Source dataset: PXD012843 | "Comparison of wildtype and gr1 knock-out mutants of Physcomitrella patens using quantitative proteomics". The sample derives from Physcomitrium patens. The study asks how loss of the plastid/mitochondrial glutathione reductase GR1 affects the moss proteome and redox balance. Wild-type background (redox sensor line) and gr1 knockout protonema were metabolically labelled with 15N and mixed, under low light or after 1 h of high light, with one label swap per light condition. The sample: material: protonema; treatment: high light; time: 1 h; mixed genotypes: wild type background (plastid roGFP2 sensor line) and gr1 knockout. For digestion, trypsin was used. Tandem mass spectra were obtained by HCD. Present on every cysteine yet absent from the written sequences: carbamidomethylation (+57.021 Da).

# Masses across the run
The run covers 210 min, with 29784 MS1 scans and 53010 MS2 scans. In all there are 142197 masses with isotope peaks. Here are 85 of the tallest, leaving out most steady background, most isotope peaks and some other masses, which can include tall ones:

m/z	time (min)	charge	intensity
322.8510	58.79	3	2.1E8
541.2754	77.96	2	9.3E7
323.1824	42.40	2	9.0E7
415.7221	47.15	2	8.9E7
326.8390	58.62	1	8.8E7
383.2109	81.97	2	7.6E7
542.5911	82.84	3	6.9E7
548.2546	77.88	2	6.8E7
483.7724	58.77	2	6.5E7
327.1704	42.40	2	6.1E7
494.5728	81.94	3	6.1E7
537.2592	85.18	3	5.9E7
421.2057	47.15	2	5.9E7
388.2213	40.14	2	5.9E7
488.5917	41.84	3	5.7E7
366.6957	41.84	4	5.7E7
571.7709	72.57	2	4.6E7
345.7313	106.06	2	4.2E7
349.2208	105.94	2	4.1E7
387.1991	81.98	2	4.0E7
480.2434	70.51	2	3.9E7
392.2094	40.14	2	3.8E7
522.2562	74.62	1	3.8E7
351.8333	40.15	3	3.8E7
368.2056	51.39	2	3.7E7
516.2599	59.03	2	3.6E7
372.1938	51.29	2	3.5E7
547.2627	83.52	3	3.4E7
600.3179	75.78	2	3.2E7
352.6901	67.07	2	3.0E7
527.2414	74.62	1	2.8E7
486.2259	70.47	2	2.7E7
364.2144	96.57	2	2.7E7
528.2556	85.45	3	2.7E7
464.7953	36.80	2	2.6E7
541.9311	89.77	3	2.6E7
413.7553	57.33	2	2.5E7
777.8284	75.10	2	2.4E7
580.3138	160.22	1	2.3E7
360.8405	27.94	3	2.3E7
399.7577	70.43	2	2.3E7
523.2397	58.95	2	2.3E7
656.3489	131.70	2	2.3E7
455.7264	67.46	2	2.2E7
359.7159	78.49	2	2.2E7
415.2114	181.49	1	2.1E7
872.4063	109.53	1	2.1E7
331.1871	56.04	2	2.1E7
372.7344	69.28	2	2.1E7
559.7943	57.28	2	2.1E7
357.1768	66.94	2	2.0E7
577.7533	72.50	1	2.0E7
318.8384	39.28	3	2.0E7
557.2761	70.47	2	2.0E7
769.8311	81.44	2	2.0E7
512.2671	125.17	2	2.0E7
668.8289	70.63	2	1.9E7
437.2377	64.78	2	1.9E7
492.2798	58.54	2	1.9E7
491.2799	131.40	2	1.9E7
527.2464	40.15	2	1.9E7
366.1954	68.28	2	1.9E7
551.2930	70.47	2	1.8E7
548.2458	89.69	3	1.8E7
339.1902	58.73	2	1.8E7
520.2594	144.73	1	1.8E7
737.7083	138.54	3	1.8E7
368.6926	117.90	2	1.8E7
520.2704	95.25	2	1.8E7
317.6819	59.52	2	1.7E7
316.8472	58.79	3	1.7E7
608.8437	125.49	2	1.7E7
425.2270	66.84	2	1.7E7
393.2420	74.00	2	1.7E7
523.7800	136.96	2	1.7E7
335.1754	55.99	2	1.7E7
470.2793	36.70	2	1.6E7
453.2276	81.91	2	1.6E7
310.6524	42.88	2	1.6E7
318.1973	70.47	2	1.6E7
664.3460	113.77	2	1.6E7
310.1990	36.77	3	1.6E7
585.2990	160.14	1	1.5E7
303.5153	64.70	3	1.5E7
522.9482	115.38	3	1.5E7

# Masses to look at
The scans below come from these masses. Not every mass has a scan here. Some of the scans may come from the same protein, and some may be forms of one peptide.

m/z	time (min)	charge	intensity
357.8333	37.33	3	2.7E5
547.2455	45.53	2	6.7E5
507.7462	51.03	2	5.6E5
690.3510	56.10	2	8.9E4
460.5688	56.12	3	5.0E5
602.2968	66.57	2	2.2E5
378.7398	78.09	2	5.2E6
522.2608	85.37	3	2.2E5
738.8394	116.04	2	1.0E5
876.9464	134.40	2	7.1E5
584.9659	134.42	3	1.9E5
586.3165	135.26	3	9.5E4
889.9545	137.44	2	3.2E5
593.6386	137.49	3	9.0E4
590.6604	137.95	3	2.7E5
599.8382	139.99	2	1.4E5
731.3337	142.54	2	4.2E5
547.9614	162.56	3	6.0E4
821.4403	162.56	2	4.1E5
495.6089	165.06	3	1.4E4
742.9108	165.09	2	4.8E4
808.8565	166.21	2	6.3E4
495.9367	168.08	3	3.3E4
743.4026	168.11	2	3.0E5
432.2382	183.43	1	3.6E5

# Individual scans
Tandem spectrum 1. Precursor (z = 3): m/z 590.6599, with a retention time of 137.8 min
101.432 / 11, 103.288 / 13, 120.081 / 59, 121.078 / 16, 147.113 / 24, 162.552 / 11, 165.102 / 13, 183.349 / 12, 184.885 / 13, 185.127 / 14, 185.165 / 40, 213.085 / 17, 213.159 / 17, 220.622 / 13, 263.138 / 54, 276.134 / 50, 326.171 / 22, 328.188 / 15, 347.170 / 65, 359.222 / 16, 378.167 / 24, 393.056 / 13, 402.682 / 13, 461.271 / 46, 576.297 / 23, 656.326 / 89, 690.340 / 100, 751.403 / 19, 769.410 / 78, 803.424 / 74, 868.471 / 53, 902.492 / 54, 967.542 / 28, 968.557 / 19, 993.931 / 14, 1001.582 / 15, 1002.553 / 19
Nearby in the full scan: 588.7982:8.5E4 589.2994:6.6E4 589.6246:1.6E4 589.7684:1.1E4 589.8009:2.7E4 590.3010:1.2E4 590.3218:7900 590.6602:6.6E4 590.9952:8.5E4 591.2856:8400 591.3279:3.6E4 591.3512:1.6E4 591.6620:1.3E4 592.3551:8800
Top candidate: KDSPLDIVVINDTGGVK (confidence 0.99)
Source protein: a variant or close relative of Glyceraldehyde-3-phosphate dehydrogenase (LOC112284729, A0A7I4E4T6)
Annotated peaks: y1 +K (147.113), y5 (461.271), y6 +D (576.297), y7 +N (690.340), y8 +I (803.424), y9 +V (902.492), b6 (656.326), b7 +I (769.410), b8 +V (868.471), b9 +V (967.542), b7-H2O (751.403), int(IV-CO) (185.165), int(IV) (213.159), int(PLD) (326.171), int(DIV) (328.188)

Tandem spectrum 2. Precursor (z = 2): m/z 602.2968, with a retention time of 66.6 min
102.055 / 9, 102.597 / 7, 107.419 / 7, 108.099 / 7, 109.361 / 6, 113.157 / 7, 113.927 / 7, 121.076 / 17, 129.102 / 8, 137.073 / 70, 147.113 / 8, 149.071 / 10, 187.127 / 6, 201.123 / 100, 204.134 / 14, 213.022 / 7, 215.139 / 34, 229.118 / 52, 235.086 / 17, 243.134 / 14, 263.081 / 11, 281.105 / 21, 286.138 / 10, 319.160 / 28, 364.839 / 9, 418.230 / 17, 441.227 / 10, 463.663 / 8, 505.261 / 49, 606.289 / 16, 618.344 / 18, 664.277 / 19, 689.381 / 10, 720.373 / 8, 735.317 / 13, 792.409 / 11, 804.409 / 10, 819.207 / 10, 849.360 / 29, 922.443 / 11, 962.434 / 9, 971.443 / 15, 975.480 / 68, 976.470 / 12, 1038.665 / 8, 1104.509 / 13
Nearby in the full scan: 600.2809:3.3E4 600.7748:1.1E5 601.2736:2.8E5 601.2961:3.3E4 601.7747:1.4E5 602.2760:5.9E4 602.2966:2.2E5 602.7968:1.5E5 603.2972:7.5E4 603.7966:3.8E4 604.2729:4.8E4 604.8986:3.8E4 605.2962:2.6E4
Top candidate: VEGNDAISVDGK (confidence 0.99)
Source protein: Glyceraldehyde-3-phosphate dehydrogenase (LOC112284729, A0A7I4E4T6)
Annotated peaks: y1 +K (147.113), y2 +G (204.134), y3 +D (319.160), y4 +V (418.230), y5 +S (505.261), y6 +I (618.344), y7 +A (689.381), y8 +D (804.409), y10 +GN (975.480), y11 +E (1104.509), b2 +VE (229.118), b3 +G (286.138), y1-H2O (129.102), a2 (201.123), imm. E (102.055)
Probable second peptide in the scan: ELINAADEDSK (2+), giving b2 (243.134), y6 (664.277), y7 (735.317), y8 (849.360), y9 (962.434)

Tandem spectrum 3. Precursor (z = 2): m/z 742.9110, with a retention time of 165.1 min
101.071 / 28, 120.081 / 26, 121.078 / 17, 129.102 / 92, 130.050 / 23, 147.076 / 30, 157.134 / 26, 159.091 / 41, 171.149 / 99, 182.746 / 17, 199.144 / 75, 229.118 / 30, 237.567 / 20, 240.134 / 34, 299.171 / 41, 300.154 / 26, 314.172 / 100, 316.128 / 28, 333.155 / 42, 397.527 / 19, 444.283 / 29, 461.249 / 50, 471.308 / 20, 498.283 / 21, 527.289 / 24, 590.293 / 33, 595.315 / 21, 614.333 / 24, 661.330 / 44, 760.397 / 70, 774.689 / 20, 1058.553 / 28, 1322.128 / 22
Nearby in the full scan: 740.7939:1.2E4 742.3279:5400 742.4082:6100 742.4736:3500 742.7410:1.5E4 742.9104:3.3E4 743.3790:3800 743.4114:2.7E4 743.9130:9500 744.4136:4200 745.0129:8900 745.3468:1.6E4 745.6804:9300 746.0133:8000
Top candidate: VVDLANLVAEKWQ (confidence 0.99)
Source protein: Glyceraldehyde-3-phosphate dehydrogenase (LOC112284729, A0A7I4E4T6)
Annotated peaks: y1 +Q (147.076), y2 +W (333.155), y3 +K (461.249), y4 +E (590.293), y5 +A (661.330), y6 +V (760.397), y9 +ANL (1058.553), b2 +VV (199.144), b3 +D (314.172), y1-NH3 (130.050), y2-NH3 (316.128), a2 (171.149), int(DL) (229.118), int(LAN) (299.171), int(DLA) (300.154), imm. Q (101.071), imm. W (159.091)

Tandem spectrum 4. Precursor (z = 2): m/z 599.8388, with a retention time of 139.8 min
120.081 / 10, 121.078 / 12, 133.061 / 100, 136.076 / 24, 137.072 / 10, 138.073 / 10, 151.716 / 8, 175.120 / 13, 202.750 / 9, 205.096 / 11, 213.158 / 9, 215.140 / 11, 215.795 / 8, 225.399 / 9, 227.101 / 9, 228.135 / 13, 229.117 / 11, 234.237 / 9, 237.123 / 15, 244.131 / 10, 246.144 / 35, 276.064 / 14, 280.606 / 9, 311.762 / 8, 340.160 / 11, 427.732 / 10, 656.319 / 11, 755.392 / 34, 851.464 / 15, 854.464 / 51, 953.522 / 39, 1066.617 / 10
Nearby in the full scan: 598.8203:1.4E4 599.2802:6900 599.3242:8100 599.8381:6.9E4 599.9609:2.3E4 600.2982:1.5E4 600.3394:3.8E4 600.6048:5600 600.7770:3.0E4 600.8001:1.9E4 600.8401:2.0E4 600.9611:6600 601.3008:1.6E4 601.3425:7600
Top candidate: KDSPLDVVVIN (confidence 0.99)
Source protein: Glyceraldehyde-3-phosphate dehydrogenase (LOC112284729, A0A7I4E4T6)
Annotated peaks: y1 +N (133.061), y2 +I (246.144), b2 +KD (244.131), b6 (656.319), b7 +V (755.392), b8 +V (854.464), b8^2+ (427.732), b9 +V (953.522), b10 +I (1066.617), y2-H2O (228.135), y2-NH3 (229.117), b2-NH3 (227.101), int(VI) (213.158)

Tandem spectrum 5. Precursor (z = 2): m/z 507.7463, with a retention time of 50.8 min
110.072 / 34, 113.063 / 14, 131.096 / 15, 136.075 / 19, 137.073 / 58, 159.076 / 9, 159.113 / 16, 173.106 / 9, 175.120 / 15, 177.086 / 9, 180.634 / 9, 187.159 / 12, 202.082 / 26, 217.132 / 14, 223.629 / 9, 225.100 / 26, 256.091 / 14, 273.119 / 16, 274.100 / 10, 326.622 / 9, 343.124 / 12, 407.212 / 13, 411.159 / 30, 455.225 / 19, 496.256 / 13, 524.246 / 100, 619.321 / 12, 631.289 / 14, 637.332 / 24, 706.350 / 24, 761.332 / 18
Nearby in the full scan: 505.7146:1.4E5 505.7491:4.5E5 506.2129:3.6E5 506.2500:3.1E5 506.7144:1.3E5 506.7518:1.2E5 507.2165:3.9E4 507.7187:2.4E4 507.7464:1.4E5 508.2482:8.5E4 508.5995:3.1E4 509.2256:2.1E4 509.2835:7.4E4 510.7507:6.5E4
Top candidate: HSDAIISNAS (confidence 0.99)
Source protein: Glyceraldehyde-3-phosphate dehydrogenase (LOC112284729, A0A7I4E4T6)
Annotated peaks: y2 +AS (177.086), b2 +HS (225.100), b4 +DA (411.159), b5 +I (524.246), b6 +I (637.332), b9^2+ +SNA (455.225), y2-H2O (159.076), y3-H2O (273.119), y3-NH3 (274.100), b6-H2O (619.321), b7-H2O (706.350), int(SN) (202.082), imm. H (110.072)

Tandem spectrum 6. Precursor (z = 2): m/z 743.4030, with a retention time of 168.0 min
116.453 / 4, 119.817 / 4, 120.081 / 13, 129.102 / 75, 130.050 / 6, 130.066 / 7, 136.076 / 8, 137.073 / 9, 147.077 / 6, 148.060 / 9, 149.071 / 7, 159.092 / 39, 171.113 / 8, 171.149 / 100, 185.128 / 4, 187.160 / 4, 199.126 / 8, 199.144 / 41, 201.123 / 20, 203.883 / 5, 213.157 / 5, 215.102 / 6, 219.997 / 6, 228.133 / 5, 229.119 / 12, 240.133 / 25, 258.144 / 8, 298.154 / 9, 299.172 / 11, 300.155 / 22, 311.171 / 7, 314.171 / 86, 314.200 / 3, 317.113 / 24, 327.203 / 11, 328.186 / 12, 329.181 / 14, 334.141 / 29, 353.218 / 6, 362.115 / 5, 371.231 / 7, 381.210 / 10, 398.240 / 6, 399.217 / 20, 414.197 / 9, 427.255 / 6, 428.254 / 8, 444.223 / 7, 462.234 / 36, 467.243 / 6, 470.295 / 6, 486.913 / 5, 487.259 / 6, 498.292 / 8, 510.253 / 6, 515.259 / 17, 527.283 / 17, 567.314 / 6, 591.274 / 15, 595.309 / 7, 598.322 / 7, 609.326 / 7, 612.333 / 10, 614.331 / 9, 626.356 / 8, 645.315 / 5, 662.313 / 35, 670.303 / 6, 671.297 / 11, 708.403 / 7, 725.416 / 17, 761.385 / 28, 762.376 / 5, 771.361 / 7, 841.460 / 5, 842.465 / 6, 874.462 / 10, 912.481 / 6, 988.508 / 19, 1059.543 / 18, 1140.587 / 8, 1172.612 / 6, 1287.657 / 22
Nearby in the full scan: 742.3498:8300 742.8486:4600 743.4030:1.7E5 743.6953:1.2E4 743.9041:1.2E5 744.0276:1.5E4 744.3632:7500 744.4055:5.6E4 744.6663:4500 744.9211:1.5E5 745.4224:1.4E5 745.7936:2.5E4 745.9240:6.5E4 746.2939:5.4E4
Top candidate: VVDLANLVAEKWE (confidence 0.99)
Source protein: Glyceraldehyde-3-phosphate dehydrogenase (LOC112284729, A0A7I4E4T6) (or a close relative)
Annotated peaks: y1 +E (148.060), y2 +W (334.141), y3 +K (462.234), y4 +E (591.274), y5 +A (662.313), y6 +V (761.385), y7 +L (874.462), y8 +N (988.508), y9 +A (1059.543), y11 +DL (1287.657), b2 +VV (199.144), b3 +D (314.171), b4 +L (427.255), b5 +A (498.292), b6 +N (612.333), b7 +L (725.416), y1-H2O (130.050), y3-H2O (444.223), b6-NH3 (595.309), a2 (171.149), a5 (470.295), int(VA) (171.113), int(LA) (185.128), int(DL-CO) (201.123), int(LV) (213.157), int(VD) (215.102), int(NL) (228.133), int(DL) (229.119), int(EK-H2O) (240.133), int(EK) (258.144), int(LAN) (299.172), int(DLA) (300.155), int(AEK-H2O) (311.171), int(NLV) (327.203), int(VDL) (328.186), int(AEK) (329.181), int(ANLV) (398.240), int(DLAN) (414.197), int(AEKW) (515.259), imm. W (159.092)

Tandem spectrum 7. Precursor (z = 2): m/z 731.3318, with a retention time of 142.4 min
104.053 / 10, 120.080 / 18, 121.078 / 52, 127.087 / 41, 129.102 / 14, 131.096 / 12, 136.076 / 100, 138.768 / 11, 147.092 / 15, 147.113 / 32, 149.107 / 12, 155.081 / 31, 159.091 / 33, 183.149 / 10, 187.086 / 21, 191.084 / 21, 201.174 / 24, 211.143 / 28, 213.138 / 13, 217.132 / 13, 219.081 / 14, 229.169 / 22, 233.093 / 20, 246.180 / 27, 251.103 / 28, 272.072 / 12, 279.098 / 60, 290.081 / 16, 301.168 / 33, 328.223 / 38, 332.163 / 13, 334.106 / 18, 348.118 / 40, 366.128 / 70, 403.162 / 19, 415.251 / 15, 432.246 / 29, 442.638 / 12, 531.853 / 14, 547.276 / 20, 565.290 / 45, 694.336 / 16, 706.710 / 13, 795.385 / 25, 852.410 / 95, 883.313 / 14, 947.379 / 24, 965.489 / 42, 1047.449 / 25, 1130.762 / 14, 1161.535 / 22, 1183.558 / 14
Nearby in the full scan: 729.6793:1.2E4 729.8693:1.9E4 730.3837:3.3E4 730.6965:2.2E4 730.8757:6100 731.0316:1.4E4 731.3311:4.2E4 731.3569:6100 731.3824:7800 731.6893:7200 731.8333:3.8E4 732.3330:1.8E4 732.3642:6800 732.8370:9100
Top candidate: YDSMLGTFDADVK (confidence 0.99)
Source protein: Glyceraldehyde-3-phosphate dehydrogenase (LOC112284729, A0A7I4E4T6) (or a close relative)
Annotated peaks: y1 +K (147.113), y2 +V (246.180), y4 +AD (432.246), y5 +D (547.276), y6 +F (694.336), y7 +T (795.385), y8 +G (852.410), y9 +L (965.489), y11 +SM (1183.558), b2 +YD (279.098), b3 +S (366.128), y1-H2O (129.102), b3-H2O (348.118), a2 (251.103), int(SM-CO) (191.084), int(SM) (219.081), int(SML) (332.163), int(DSM) (334.106), imm. M (104.053), imm. F (120.080), imm. Y (136.076)

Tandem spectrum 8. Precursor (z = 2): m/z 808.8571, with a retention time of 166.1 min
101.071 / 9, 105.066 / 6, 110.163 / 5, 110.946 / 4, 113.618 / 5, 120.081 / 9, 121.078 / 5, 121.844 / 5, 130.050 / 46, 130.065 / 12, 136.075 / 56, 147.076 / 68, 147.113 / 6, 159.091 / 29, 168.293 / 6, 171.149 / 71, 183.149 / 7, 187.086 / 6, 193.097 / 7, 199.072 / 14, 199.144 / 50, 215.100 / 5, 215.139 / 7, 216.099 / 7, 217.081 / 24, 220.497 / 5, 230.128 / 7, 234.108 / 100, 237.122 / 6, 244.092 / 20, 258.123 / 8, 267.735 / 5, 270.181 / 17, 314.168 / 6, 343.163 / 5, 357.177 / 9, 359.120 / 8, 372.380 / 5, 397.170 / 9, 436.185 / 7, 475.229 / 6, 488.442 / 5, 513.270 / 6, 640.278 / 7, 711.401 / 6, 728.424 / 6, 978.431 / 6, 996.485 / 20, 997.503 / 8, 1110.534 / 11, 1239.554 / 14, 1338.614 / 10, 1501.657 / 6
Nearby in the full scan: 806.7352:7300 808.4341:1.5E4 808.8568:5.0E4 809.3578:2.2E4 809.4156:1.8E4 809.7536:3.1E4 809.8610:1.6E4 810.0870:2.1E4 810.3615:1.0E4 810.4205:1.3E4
Top candidate: VVAWYDNEWGYSQ (confidence 0.99)
Source protein: Glyceraldehyde-3-phosphate dehydrogenase (LOC112284729, A0A7I4E4T6)
Annotated peaks: y1 +Q (147.076), y2 +S (234.108), y3 +Y (397.170), y5 +WG (640.278), b2 +VV (199.144), b3 +A (270.181), y1-NH3 (130.050), y2-H2O (216.099), y2-NH3 (217.081), y4-H2O (436.185), a2 (171.149), int(AW-CO) (230.128), int(NE) (244.092), int(AW) (258.123), int(DNE) (359.120), imm. Q (101.071), imm. Y (136.075), imm. W (159.091)

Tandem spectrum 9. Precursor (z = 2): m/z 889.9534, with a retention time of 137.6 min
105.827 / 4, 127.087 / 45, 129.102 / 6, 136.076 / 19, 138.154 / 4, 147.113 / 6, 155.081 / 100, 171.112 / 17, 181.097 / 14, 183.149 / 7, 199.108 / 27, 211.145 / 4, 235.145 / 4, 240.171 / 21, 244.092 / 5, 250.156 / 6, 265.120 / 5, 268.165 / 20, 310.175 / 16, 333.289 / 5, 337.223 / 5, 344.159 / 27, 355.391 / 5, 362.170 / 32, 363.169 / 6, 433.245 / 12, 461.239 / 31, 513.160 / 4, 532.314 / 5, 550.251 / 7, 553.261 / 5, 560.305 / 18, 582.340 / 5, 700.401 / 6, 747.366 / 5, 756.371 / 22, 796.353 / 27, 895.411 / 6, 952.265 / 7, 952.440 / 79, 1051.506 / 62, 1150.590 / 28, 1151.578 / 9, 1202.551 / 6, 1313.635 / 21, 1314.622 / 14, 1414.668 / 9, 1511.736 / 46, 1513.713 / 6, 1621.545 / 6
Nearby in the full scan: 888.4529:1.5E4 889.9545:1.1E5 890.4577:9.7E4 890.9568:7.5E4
Top candidate: GPIPTYVVGVNEQDYK (confidence 0.99)
Source protein: a variant or close relative of Glyceraldehyde-3-phosphate dehydrogenase (LOC112284729, A0A7I4E4T6)
Annotated peaks: y1 +K (147.113), y2 +Y (310.175), y4 +QD (553.261), y6 +NE (796.353), y7 +V (895.411), y8 +G (952.440), y9 +V (1051.506), y11 +YV (1313.635), y13 +PT (1511.736), y13^2+ (756.371), b2 +GP (155.081), b3 +I (268.165), y1-H2O (129.102), y13-H2O^2+ (747.366), b3-H2O (250.156), a2 (127.087), a3 (240.171), int(PT-CO) (171.112), int(PT-H2O) (181.097), int(PI-CO) (183.149), int(PT) (199.108), int(PI) (211.145), int(NE) (244.092), int(TY) (265.120), int(PTY-H2O) (344.159), int(PTY) (362.170), int(PTYV) (461.239), int(PTYVV) (560.305), imm. Y (136.076)

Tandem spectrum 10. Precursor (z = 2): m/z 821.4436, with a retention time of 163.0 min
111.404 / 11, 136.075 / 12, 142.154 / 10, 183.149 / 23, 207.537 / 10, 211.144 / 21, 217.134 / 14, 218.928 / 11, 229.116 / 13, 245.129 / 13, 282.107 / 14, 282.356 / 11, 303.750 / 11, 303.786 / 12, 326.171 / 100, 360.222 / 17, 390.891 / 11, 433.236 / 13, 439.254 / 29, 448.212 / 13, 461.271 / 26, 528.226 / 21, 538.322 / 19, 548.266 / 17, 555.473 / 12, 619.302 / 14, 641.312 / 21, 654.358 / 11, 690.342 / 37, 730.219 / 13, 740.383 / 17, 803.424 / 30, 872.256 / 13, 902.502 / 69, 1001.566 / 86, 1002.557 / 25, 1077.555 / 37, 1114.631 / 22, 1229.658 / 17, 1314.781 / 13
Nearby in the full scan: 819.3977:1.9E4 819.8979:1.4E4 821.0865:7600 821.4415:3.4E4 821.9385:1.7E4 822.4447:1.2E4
Against scan 1, this peptide measures about 128.09 Da lighter. The peaks in common include scan 1's y5, y7, y8 and y9. Shifted by that mass: scan 1's b7 to 641.312 (b6 here), b8 to 740.383 (b7 here).
Top candidate: DSPLDIVVINDTGGVK (confidence 0.99)
Source protein: a variant or close relative of Glyceraldehyde-3-phosphate dehydrogenase (LOC112284729, A0A7I4E4T6)
Annotated peaks: y4 (360.222), y5 +T (461.271), y7 +ND (690.342), y8 +I (803.424), y9 +V (902.502), y10 +V (1001.566), y11 +I (1114.631), y12 +D (1229.658), b5 (528.226), b6 +I (641.312), b7 +V (740.383), b3-H2O (282.107), int(PL-CO) (183.149), int(PL) (211.144), int(LD) (229.116), int(PLD) (326.171), int(PLDI) (439.254), int(PLDIV) (538.322)

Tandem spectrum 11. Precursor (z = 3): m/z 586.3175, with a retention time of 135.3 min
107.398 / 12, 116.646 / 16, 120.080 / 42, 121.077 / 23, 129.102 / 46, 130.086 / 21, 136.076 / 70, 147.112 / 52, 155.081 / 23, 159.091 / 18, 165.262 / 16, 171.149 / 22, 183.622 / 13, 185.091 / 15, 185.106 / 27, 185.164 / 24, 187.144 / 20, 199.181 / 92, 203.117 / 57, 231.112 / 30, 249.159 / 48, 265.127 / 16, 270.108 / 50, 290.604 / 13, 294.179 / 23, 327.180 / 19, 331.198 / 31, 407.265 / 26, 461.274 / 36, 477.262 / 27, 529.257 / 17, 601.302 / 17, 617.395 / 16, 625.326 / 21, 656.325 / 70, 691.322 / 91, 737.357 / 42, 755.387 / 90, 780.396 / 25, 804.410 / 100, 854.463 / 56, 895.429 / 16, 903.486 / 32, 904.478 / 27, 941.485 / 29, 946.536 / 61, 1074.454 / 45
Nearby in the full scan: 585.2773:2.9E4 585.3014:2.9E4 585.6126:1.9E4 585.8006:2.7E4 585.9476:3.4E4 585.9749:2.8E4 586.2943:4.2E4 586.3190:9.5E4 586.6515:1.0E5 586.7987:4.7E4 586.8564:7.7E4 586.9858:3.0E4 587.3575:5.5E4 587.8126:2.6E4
Compared with scan 4, the neutral mass is about 558.27 Da heavier. Shared peaks include scan 4's b6, b7 and b8. Shifted by that mass: that scan's y1 to 691.322 (y7 here), y2 to 804.410 (y8 here).
Top candidate: KDSPLDVVVIN[+0.9840]DTGGVK (confidence 0.85)
Source protein: Glyceraldehyde-3-phosphate dehydrogenase (LOC112284729, A0A7I4E4T6)
Annotated peaks: y1 +K (147.112), y5 (461.274), y7 +N[+0.9840]D (691.322), y8 +I (804.410), y9 +V (903.486), b6 (656.325), b7 +V (755.387), b8 +V (854.463), b9^2+ +V (477.262), y1-H2O (129.102), y1-NH3 (130.086)

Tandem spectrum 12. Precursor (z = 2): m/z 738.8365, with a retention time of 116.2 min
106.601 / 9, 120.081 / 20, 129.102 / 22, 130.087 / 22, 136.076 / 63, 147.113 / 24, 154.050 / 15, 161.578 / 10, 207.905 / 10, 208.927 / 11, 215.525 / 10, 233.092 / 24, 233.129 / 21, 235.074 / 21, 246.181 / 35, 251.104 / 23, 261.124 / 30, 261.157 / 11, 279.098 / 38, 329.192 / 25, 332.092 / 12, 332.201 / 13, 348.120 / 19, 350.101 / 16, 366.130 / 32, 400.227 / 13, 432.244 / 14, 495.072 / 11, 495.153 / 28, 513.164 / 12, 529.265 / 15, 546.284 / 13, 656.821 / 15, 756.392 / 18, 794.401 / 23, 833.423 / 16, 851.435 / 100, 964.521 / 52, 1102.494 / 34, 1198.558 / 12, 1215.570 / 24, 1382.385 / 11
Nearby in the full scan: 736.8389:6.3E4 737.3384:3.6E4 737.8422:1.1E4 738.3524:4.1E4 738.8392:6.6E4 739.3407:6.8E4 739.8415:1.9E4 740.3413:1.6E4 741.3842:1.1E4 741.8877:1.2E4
Top candidate: YDSM[+15.9949]LGTFNADVK (confidence 0.99)
Source protein: Glyceraldehyde-3-phosphate dehydrogenase (LOC112284729, A0A7I4E4T6)
Annotated peaks: y1 +K (147.113), y2 +V (246.181), y4 +AD (432.244), y5 +N (546.284), y7 +TF (794.401), y8 +G (851.435), y9 +L (964.521), y11 +SM[+15.9949] (1198.558), b2 +YD (279.098), b3 +S (366.130), b4 +M[+15.9949] (513.164), y1-H2O (129.102), y1-NH3 (130.087), y5-NH3 (529.265), y8-H2O (833.423), b3-H2O (348.120), b4-H2O (495.153), a2 (251.104), int(SM[+15.9949]) (235.074), int(DSM[+15.9949]-H2O) (332.092), int(DSM[+15.9949]) (350.101), imm. F (120.081), imm. Y (136.076)

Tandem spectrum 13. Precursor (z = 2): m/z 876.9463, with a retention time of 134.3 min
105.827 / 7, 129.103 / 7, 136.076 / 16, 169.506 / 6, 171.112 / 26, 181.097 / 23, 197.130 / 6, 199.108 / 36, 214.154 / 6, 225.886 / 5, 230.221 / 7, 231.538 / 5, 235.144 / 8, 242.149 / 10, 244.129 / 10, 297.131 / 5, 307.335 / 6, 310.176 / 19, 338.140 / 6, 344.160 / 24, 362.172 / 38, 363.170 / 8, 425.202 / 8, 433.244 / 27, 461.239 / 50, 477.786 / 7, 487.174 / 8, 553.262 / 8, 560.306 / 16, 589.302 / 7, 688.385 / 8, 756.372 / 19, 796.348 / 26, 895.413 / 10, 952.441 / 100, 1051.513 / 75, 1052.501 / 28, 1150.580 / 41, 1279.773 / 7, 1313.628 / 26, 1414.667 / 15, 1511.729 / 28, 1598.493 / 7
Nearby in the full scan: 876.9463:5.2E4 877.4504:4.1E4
Top candidate: GAIPTYVVGVNEQDYK (confidence 0.99)
Source protein: Glyceraldehyde-3-phosphate dehydrogenase (LOC112284729, A0A7I4E4T6)
Annotated peaks: y2 +YK (310.176), y3 +D (425.202), y4 +Q (553.262), y6 +NE (796.348), y7 +V (895.413), y8 +G (952.441), y9 +V (1051.513), y10 +V (1150.580), y11 +Y (1313.628), y12 +T (1414.667), y13 +P (1511.729), y13^2+ (756.372), b3 +GAI (242.149), y1-H2O (129.103), a3 (214.154), int(PT-CO) (171.112), int(PT-H2O) (181.097), int(PT) (199.108), int(PTY-H2O) (344.160), int(PTY) (362.172), int(PTYV) (461.239), int(NEQD) (487.174), int(PTYVV) (560.306), imm. Y (136.076)

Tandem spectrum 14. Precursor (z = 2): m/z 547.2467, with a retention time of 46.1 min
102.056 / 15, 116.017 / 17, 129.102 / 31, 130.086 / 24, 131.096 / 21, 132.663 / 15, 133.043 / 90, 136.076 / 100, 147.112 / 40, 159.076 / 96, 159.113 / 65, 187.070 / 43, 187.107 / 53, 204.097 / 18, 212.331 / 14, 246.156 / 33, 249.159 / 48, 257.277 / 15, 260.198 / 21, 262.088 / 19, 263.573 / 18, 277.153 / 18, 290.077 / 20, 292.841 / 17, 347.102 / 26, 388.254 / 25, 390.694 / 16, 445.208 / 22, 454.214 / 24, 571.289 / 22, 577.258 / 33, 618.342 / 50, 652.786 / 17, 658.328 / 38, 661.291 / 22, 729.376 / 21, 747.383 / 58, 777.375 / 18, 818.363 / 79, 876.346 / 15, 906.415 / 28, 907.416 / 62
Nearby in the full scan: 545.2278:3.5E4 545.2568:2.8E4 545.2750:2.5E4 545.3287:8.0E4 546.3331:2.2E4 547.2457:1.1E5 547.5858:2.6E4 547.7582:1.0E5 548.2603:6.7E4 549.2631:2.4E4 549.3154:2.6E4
Top candidate: DACETEQLK (confidence 0.99)
Source protein: Glyceraldehyde-3-phosphate dehydrogenase (LOC112284729, A0A7I4E4T6)
Annotated peaks: y1 +K (147.112), y2 +L (260.198), y3 +Q (388.254), y5 +TE (618.342), y6 +E (747.383), y7 +C (907.416), y7^2+ (454.214), b2 +DA (187.070), b3 +C (347.102), y1-H2O (129.102), y1-NH3 (130.086), y6-H2O (729.376), y7-H2O^2+ (445.208), a2 (159.076), imm. E (102.056), imm. C(cam) (133.043)

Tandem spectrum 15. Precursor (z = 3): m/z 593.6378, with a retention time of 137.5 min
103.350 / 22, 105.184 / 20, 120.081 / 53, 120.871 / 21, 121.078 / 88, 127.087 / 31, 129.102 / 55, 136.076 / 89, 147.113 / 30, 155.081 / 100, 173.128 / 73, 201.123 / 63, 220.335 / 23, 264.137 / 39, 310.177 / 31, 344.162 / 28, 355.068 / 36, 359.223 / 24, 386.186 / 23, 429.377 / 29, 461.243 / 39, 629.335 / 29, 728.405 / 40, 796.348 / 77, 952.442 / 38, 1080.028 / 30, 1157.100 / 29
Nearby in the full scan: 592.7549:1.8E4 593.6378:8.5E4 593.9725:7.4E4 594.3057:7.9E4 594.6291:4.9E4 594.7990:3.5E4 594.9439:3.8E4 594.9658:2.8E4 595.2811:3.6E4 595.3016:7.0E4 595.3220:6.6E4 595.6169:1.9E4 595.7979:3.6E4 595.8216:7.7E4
Same neutral mass as scan 9, at another charge and at about the same time. Shared peaks include that scan's b2, y1, y2, y6 and y8.
Top candidate: GPIPTYVVGVNEQDYK (confidence 0.90)
Source protein: a variant or close relative of Glyceraldehyde-3-phosphate dehydrogenase (LOC112284729, A0A7I4E4T6)
Annotated peaks: y1 +K (147.113), y2 +Y (310.177), y6 (796.348), y8 +GV (952.442), b2 +GP (155.081), b6 (629.335), b7 +V (728.405), y1-H2O (129.102), a2 (127.087), int(PTYV) (461.243), imm. Y (136.076)

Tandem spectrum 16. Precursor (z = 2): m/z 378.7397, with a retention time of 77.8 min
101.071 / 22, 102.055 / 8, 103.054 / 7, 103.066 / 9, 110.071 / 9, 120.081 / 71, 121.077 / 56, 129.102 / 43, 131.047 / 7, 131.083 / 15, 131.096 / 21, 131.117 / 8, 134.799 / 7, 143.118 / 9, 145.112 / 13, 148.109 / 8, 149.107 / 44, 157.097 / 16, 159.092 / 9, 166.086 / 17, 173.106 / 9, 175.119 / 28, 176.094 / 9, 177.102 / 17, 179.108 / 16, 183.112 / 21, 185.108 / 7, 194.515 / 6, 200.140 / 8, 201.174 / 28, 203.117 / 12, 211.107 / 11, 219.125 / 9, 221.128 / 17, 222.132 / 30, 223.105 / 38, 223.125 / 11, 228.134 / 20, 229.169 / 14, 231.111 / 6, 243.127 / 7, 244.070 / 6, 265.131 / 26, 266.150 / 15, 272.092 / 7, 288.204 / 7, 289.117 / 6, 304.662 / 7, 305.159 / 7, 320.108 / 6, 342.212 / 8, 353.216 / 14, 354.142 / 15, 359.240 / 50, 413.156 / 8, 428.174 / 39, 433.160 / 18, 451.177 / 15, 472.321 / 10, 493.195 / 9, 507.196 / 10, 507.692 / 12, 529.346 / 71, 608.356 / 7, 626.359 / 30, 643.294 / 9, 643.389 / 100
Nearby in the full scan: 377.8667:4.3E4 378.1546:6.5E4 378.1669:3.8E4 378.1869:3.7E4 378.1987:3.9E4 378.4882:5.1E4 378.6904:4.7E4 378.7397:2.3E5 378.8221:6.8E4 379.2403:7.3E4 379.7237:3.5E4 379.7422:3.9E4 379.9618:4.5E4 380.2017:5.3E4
Top candidate: INGIALR (confidence 0.98)
Source protein: Glyceraldehyde-3-phosphate dehydrogenase (LOC112284729, A0A7I4E4T6)
Annotated peaks: y1 +R (175.119), y2 +L (288.204), y3 +A (359.240), y4 +I (472.321), y5 +G (529.346), y6 +N (643.389), b2 +IN (228.134), y3-NH3 (342.212), y6-NH3 (626.359), b2-NH3 (211.107), a2 (200.140)

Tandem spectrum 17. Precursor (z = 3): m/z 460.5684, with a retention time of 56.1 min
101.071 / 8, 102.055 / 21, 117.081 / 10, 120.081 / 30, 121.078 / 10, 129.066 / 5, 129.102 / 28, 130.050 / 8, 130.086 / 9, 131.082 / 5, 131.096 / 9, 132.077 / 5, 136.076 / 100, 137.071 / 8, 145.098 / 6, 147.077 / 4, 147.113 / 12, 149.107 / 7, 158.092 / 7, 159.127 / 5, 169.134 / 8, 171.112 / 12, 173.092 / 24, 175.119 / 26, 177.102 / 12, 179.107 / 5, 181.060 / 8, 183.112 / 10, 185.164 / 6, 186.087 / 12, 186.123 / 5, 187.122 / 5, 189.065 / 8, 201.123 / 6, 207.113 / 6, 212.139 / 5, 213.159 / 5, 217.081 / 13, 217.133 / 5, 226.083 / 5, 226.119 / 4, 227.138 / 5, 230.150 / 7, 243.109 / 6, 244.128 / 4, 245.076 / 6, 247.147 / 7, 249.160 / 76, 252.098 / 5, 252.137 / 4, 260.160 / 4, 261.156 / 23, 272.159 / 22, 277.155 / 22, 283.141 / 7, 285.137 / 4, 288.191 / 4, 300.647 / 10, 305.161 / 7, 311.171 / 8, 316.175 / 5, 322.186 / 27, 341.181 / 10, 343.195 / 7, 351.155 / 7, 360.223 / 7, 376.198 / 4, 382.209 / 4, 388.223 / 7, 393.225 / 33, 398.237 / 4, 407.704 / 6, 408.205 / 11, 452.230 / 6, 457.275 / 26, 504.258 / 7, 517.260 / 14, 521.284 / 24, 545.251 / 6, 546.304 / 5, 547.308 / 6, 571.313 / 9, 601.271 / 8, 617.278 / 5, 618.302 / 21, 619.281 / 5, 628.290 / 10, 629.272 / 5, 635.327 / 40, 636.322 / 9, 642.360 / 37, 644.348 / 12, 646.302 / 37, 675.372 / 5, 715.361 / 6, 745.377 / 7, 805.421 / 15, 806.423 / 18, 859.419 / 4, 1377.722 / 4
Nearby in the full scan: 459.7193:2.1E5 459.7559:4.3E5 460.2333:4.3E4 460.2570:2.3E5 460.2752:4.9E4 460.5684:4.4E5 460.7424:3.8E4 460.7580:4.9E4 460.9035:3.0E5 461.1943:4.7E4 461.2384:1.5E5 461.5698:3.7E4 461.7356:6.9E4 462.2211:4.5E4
Top candidate: KTSAEEVNQAFR (confidence 0.99)
Source protein: a variant or close relative of Glyceraldehyde-3-phosphate dehydrogenase (LOC112284729, A0A7I4E4T6)
Annotated peaks: y1 +R (175.119), y2 +F (322.186), y3 +A (393.225), y4 +Q (521.284), y5 +N (635.327), b2 +KT (230.150), b4 +SA (388.223), b5 +E (517.260), b6 +E (646.302), b7 +V (745.377), b8 +N (859.419), y1-NH3 (158.092), y2-NH3 (305.161), y3-NH3 (376.198), y4-NH3 (504.258), y5-NH3 (618.302), b2-H2O (212.139), b6-H2O (628.290), b6-NH3 (629.272), imm. Q (101.071), imm. E (102.055), imm. F (120.081)
Probable second peptide in the scan: LYANPVNK (2+), giving y1 (147.113), y2 (261.156), b2 (277.155), y3 (360.223), y4 (457.275), y6 (642.360), y7 (805.421)

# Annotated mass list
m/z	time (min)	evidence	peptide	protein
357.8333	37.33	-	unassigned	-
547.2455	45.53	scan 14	DACETEQLK	Glyceraldehyde-3-phosphate dehydrogenase (A0A7I4E4T6)
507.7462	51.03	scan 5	HSDAIISNAS	Glyceraldehyde-3-phosphate dehydrogenase (A0A7I4E4T6)
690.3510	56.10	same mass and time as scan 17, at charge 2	KTSAEEVNQAFR	a variant or close relative of Glyceraldehyde-3-phosphate dehydrogenase (A0A7I4E4T6)
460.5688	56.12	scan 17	KTSAEEVNQAFR	a variant or close relative of Glyceraldehyde-3-phosphate dehydrogenase (A0A7I4E4T6)
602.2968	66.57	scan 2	VEGNDAISVDGK	Glyceraldehyde-3-phosphate dehydrogenase (A0A7I4E4T6)
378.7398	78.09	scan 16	INGIALR	Glyceraldehyde-3-phosphate dehydrogenase (A0A7I4E4T6)
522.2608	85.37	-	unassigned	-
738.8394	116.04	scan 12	YDSM[+15.9949]LGTFNADVK	Glyceraldehyde-3-phosphate dehydrogenase (A0A7I4E4T6)
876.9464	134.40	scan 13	GAIPTYVVGVNEQDYK	Glyceraldehyde-3-phosphate dehydrogenase (A0A7I4E4T6)
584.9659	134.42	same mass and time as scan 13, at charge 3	GAIPTYVVGVNEQDYK	Glyceraldehyde-3-phosphate dehydrogenase (A0A7I4E4T6)
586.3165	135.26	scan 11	KDSPLDVVVIN[+0.9840]DTGGVK	Glyceraldehyde-3-phosphate dehydrogenase (A0A7I4E4T6)
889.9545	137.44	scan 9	GPIPTYVVGVNEQDYK	a variant or close relative of Glyceraldehyde-3-phosphate dehydrogenase (A0A7I4E4T6)
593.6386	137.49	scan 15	GPIPTYVVGVNEQDYK	a variant or close relative of Glyceraldehyde-3-phosphate dehydrogenase (A0A7I4E4T6)
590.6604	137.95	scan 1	KDSPLDIVVINDTGGVK	a variant or close relative of Glyceraldehyde-3-phosphate dehydrogenase (A0A7I4E4T6)
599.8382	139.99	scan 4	KDSPLDVVVIN	Glyceraldehyde-3-phosphate dehydrogenase (A0A7I4E4T6)
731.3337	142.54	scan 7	YDSMLGTFDADVK	Glyceraldehyde-3-phosphate dehydrogenase (A0A7I4E4T6) (or a close relative)
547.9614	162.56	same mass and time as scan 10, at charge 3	DSPLDIVVINDTGGVK	a variant or close relative of Glyceraldehyde-3-phosphate dehydrogenase (A0A7I4E4T6)
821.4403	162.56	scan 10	DSPLDIVVINDTGGVK	a variant or close relative of Glyceraldehyde-3-phosphate dehydrogenase (A0A7I4E4T6)
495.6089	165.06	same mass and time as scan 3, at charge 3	VVDLANLVAEKWQ	Glyceraldehyde-3-phosphate dehydrogenase (A0A7I4E4T6)
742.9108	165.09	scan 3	VVDLANLVAEKWQ	Glyceraldehyde-3-phosphate dehydrogenase (A0A7I4E4T6)
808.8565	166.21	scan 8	VVAWYDNEWGYSQ	Glyceraldehyde-3-phosphate dehydrogenase (A0A7I4E4T6)
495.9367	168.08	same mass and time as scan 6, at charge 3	VVDLANLVAEKWE	Glyceraldehyde-3-phosphate dehydrogenase (A0A7I4E4T6) (or a close relative)
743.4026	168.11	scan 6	VVDLANLVAEKWE	Glyceraldehyde-3-phosphate dehydrogenase (A0A7I4E4T6) (or a close relative)
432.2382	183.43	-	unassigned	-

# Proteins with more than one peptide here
- Scans 1, 2, 3, 4, 5, 6, 7, 8, 9, 10, 11, 12, 13, 14, 15, 16 and 17: 16 peptides of Glyceraldehyde-3-phosphate dehydrogenase (LOC112284729, A0A7I4E4T6) or of its close relatives.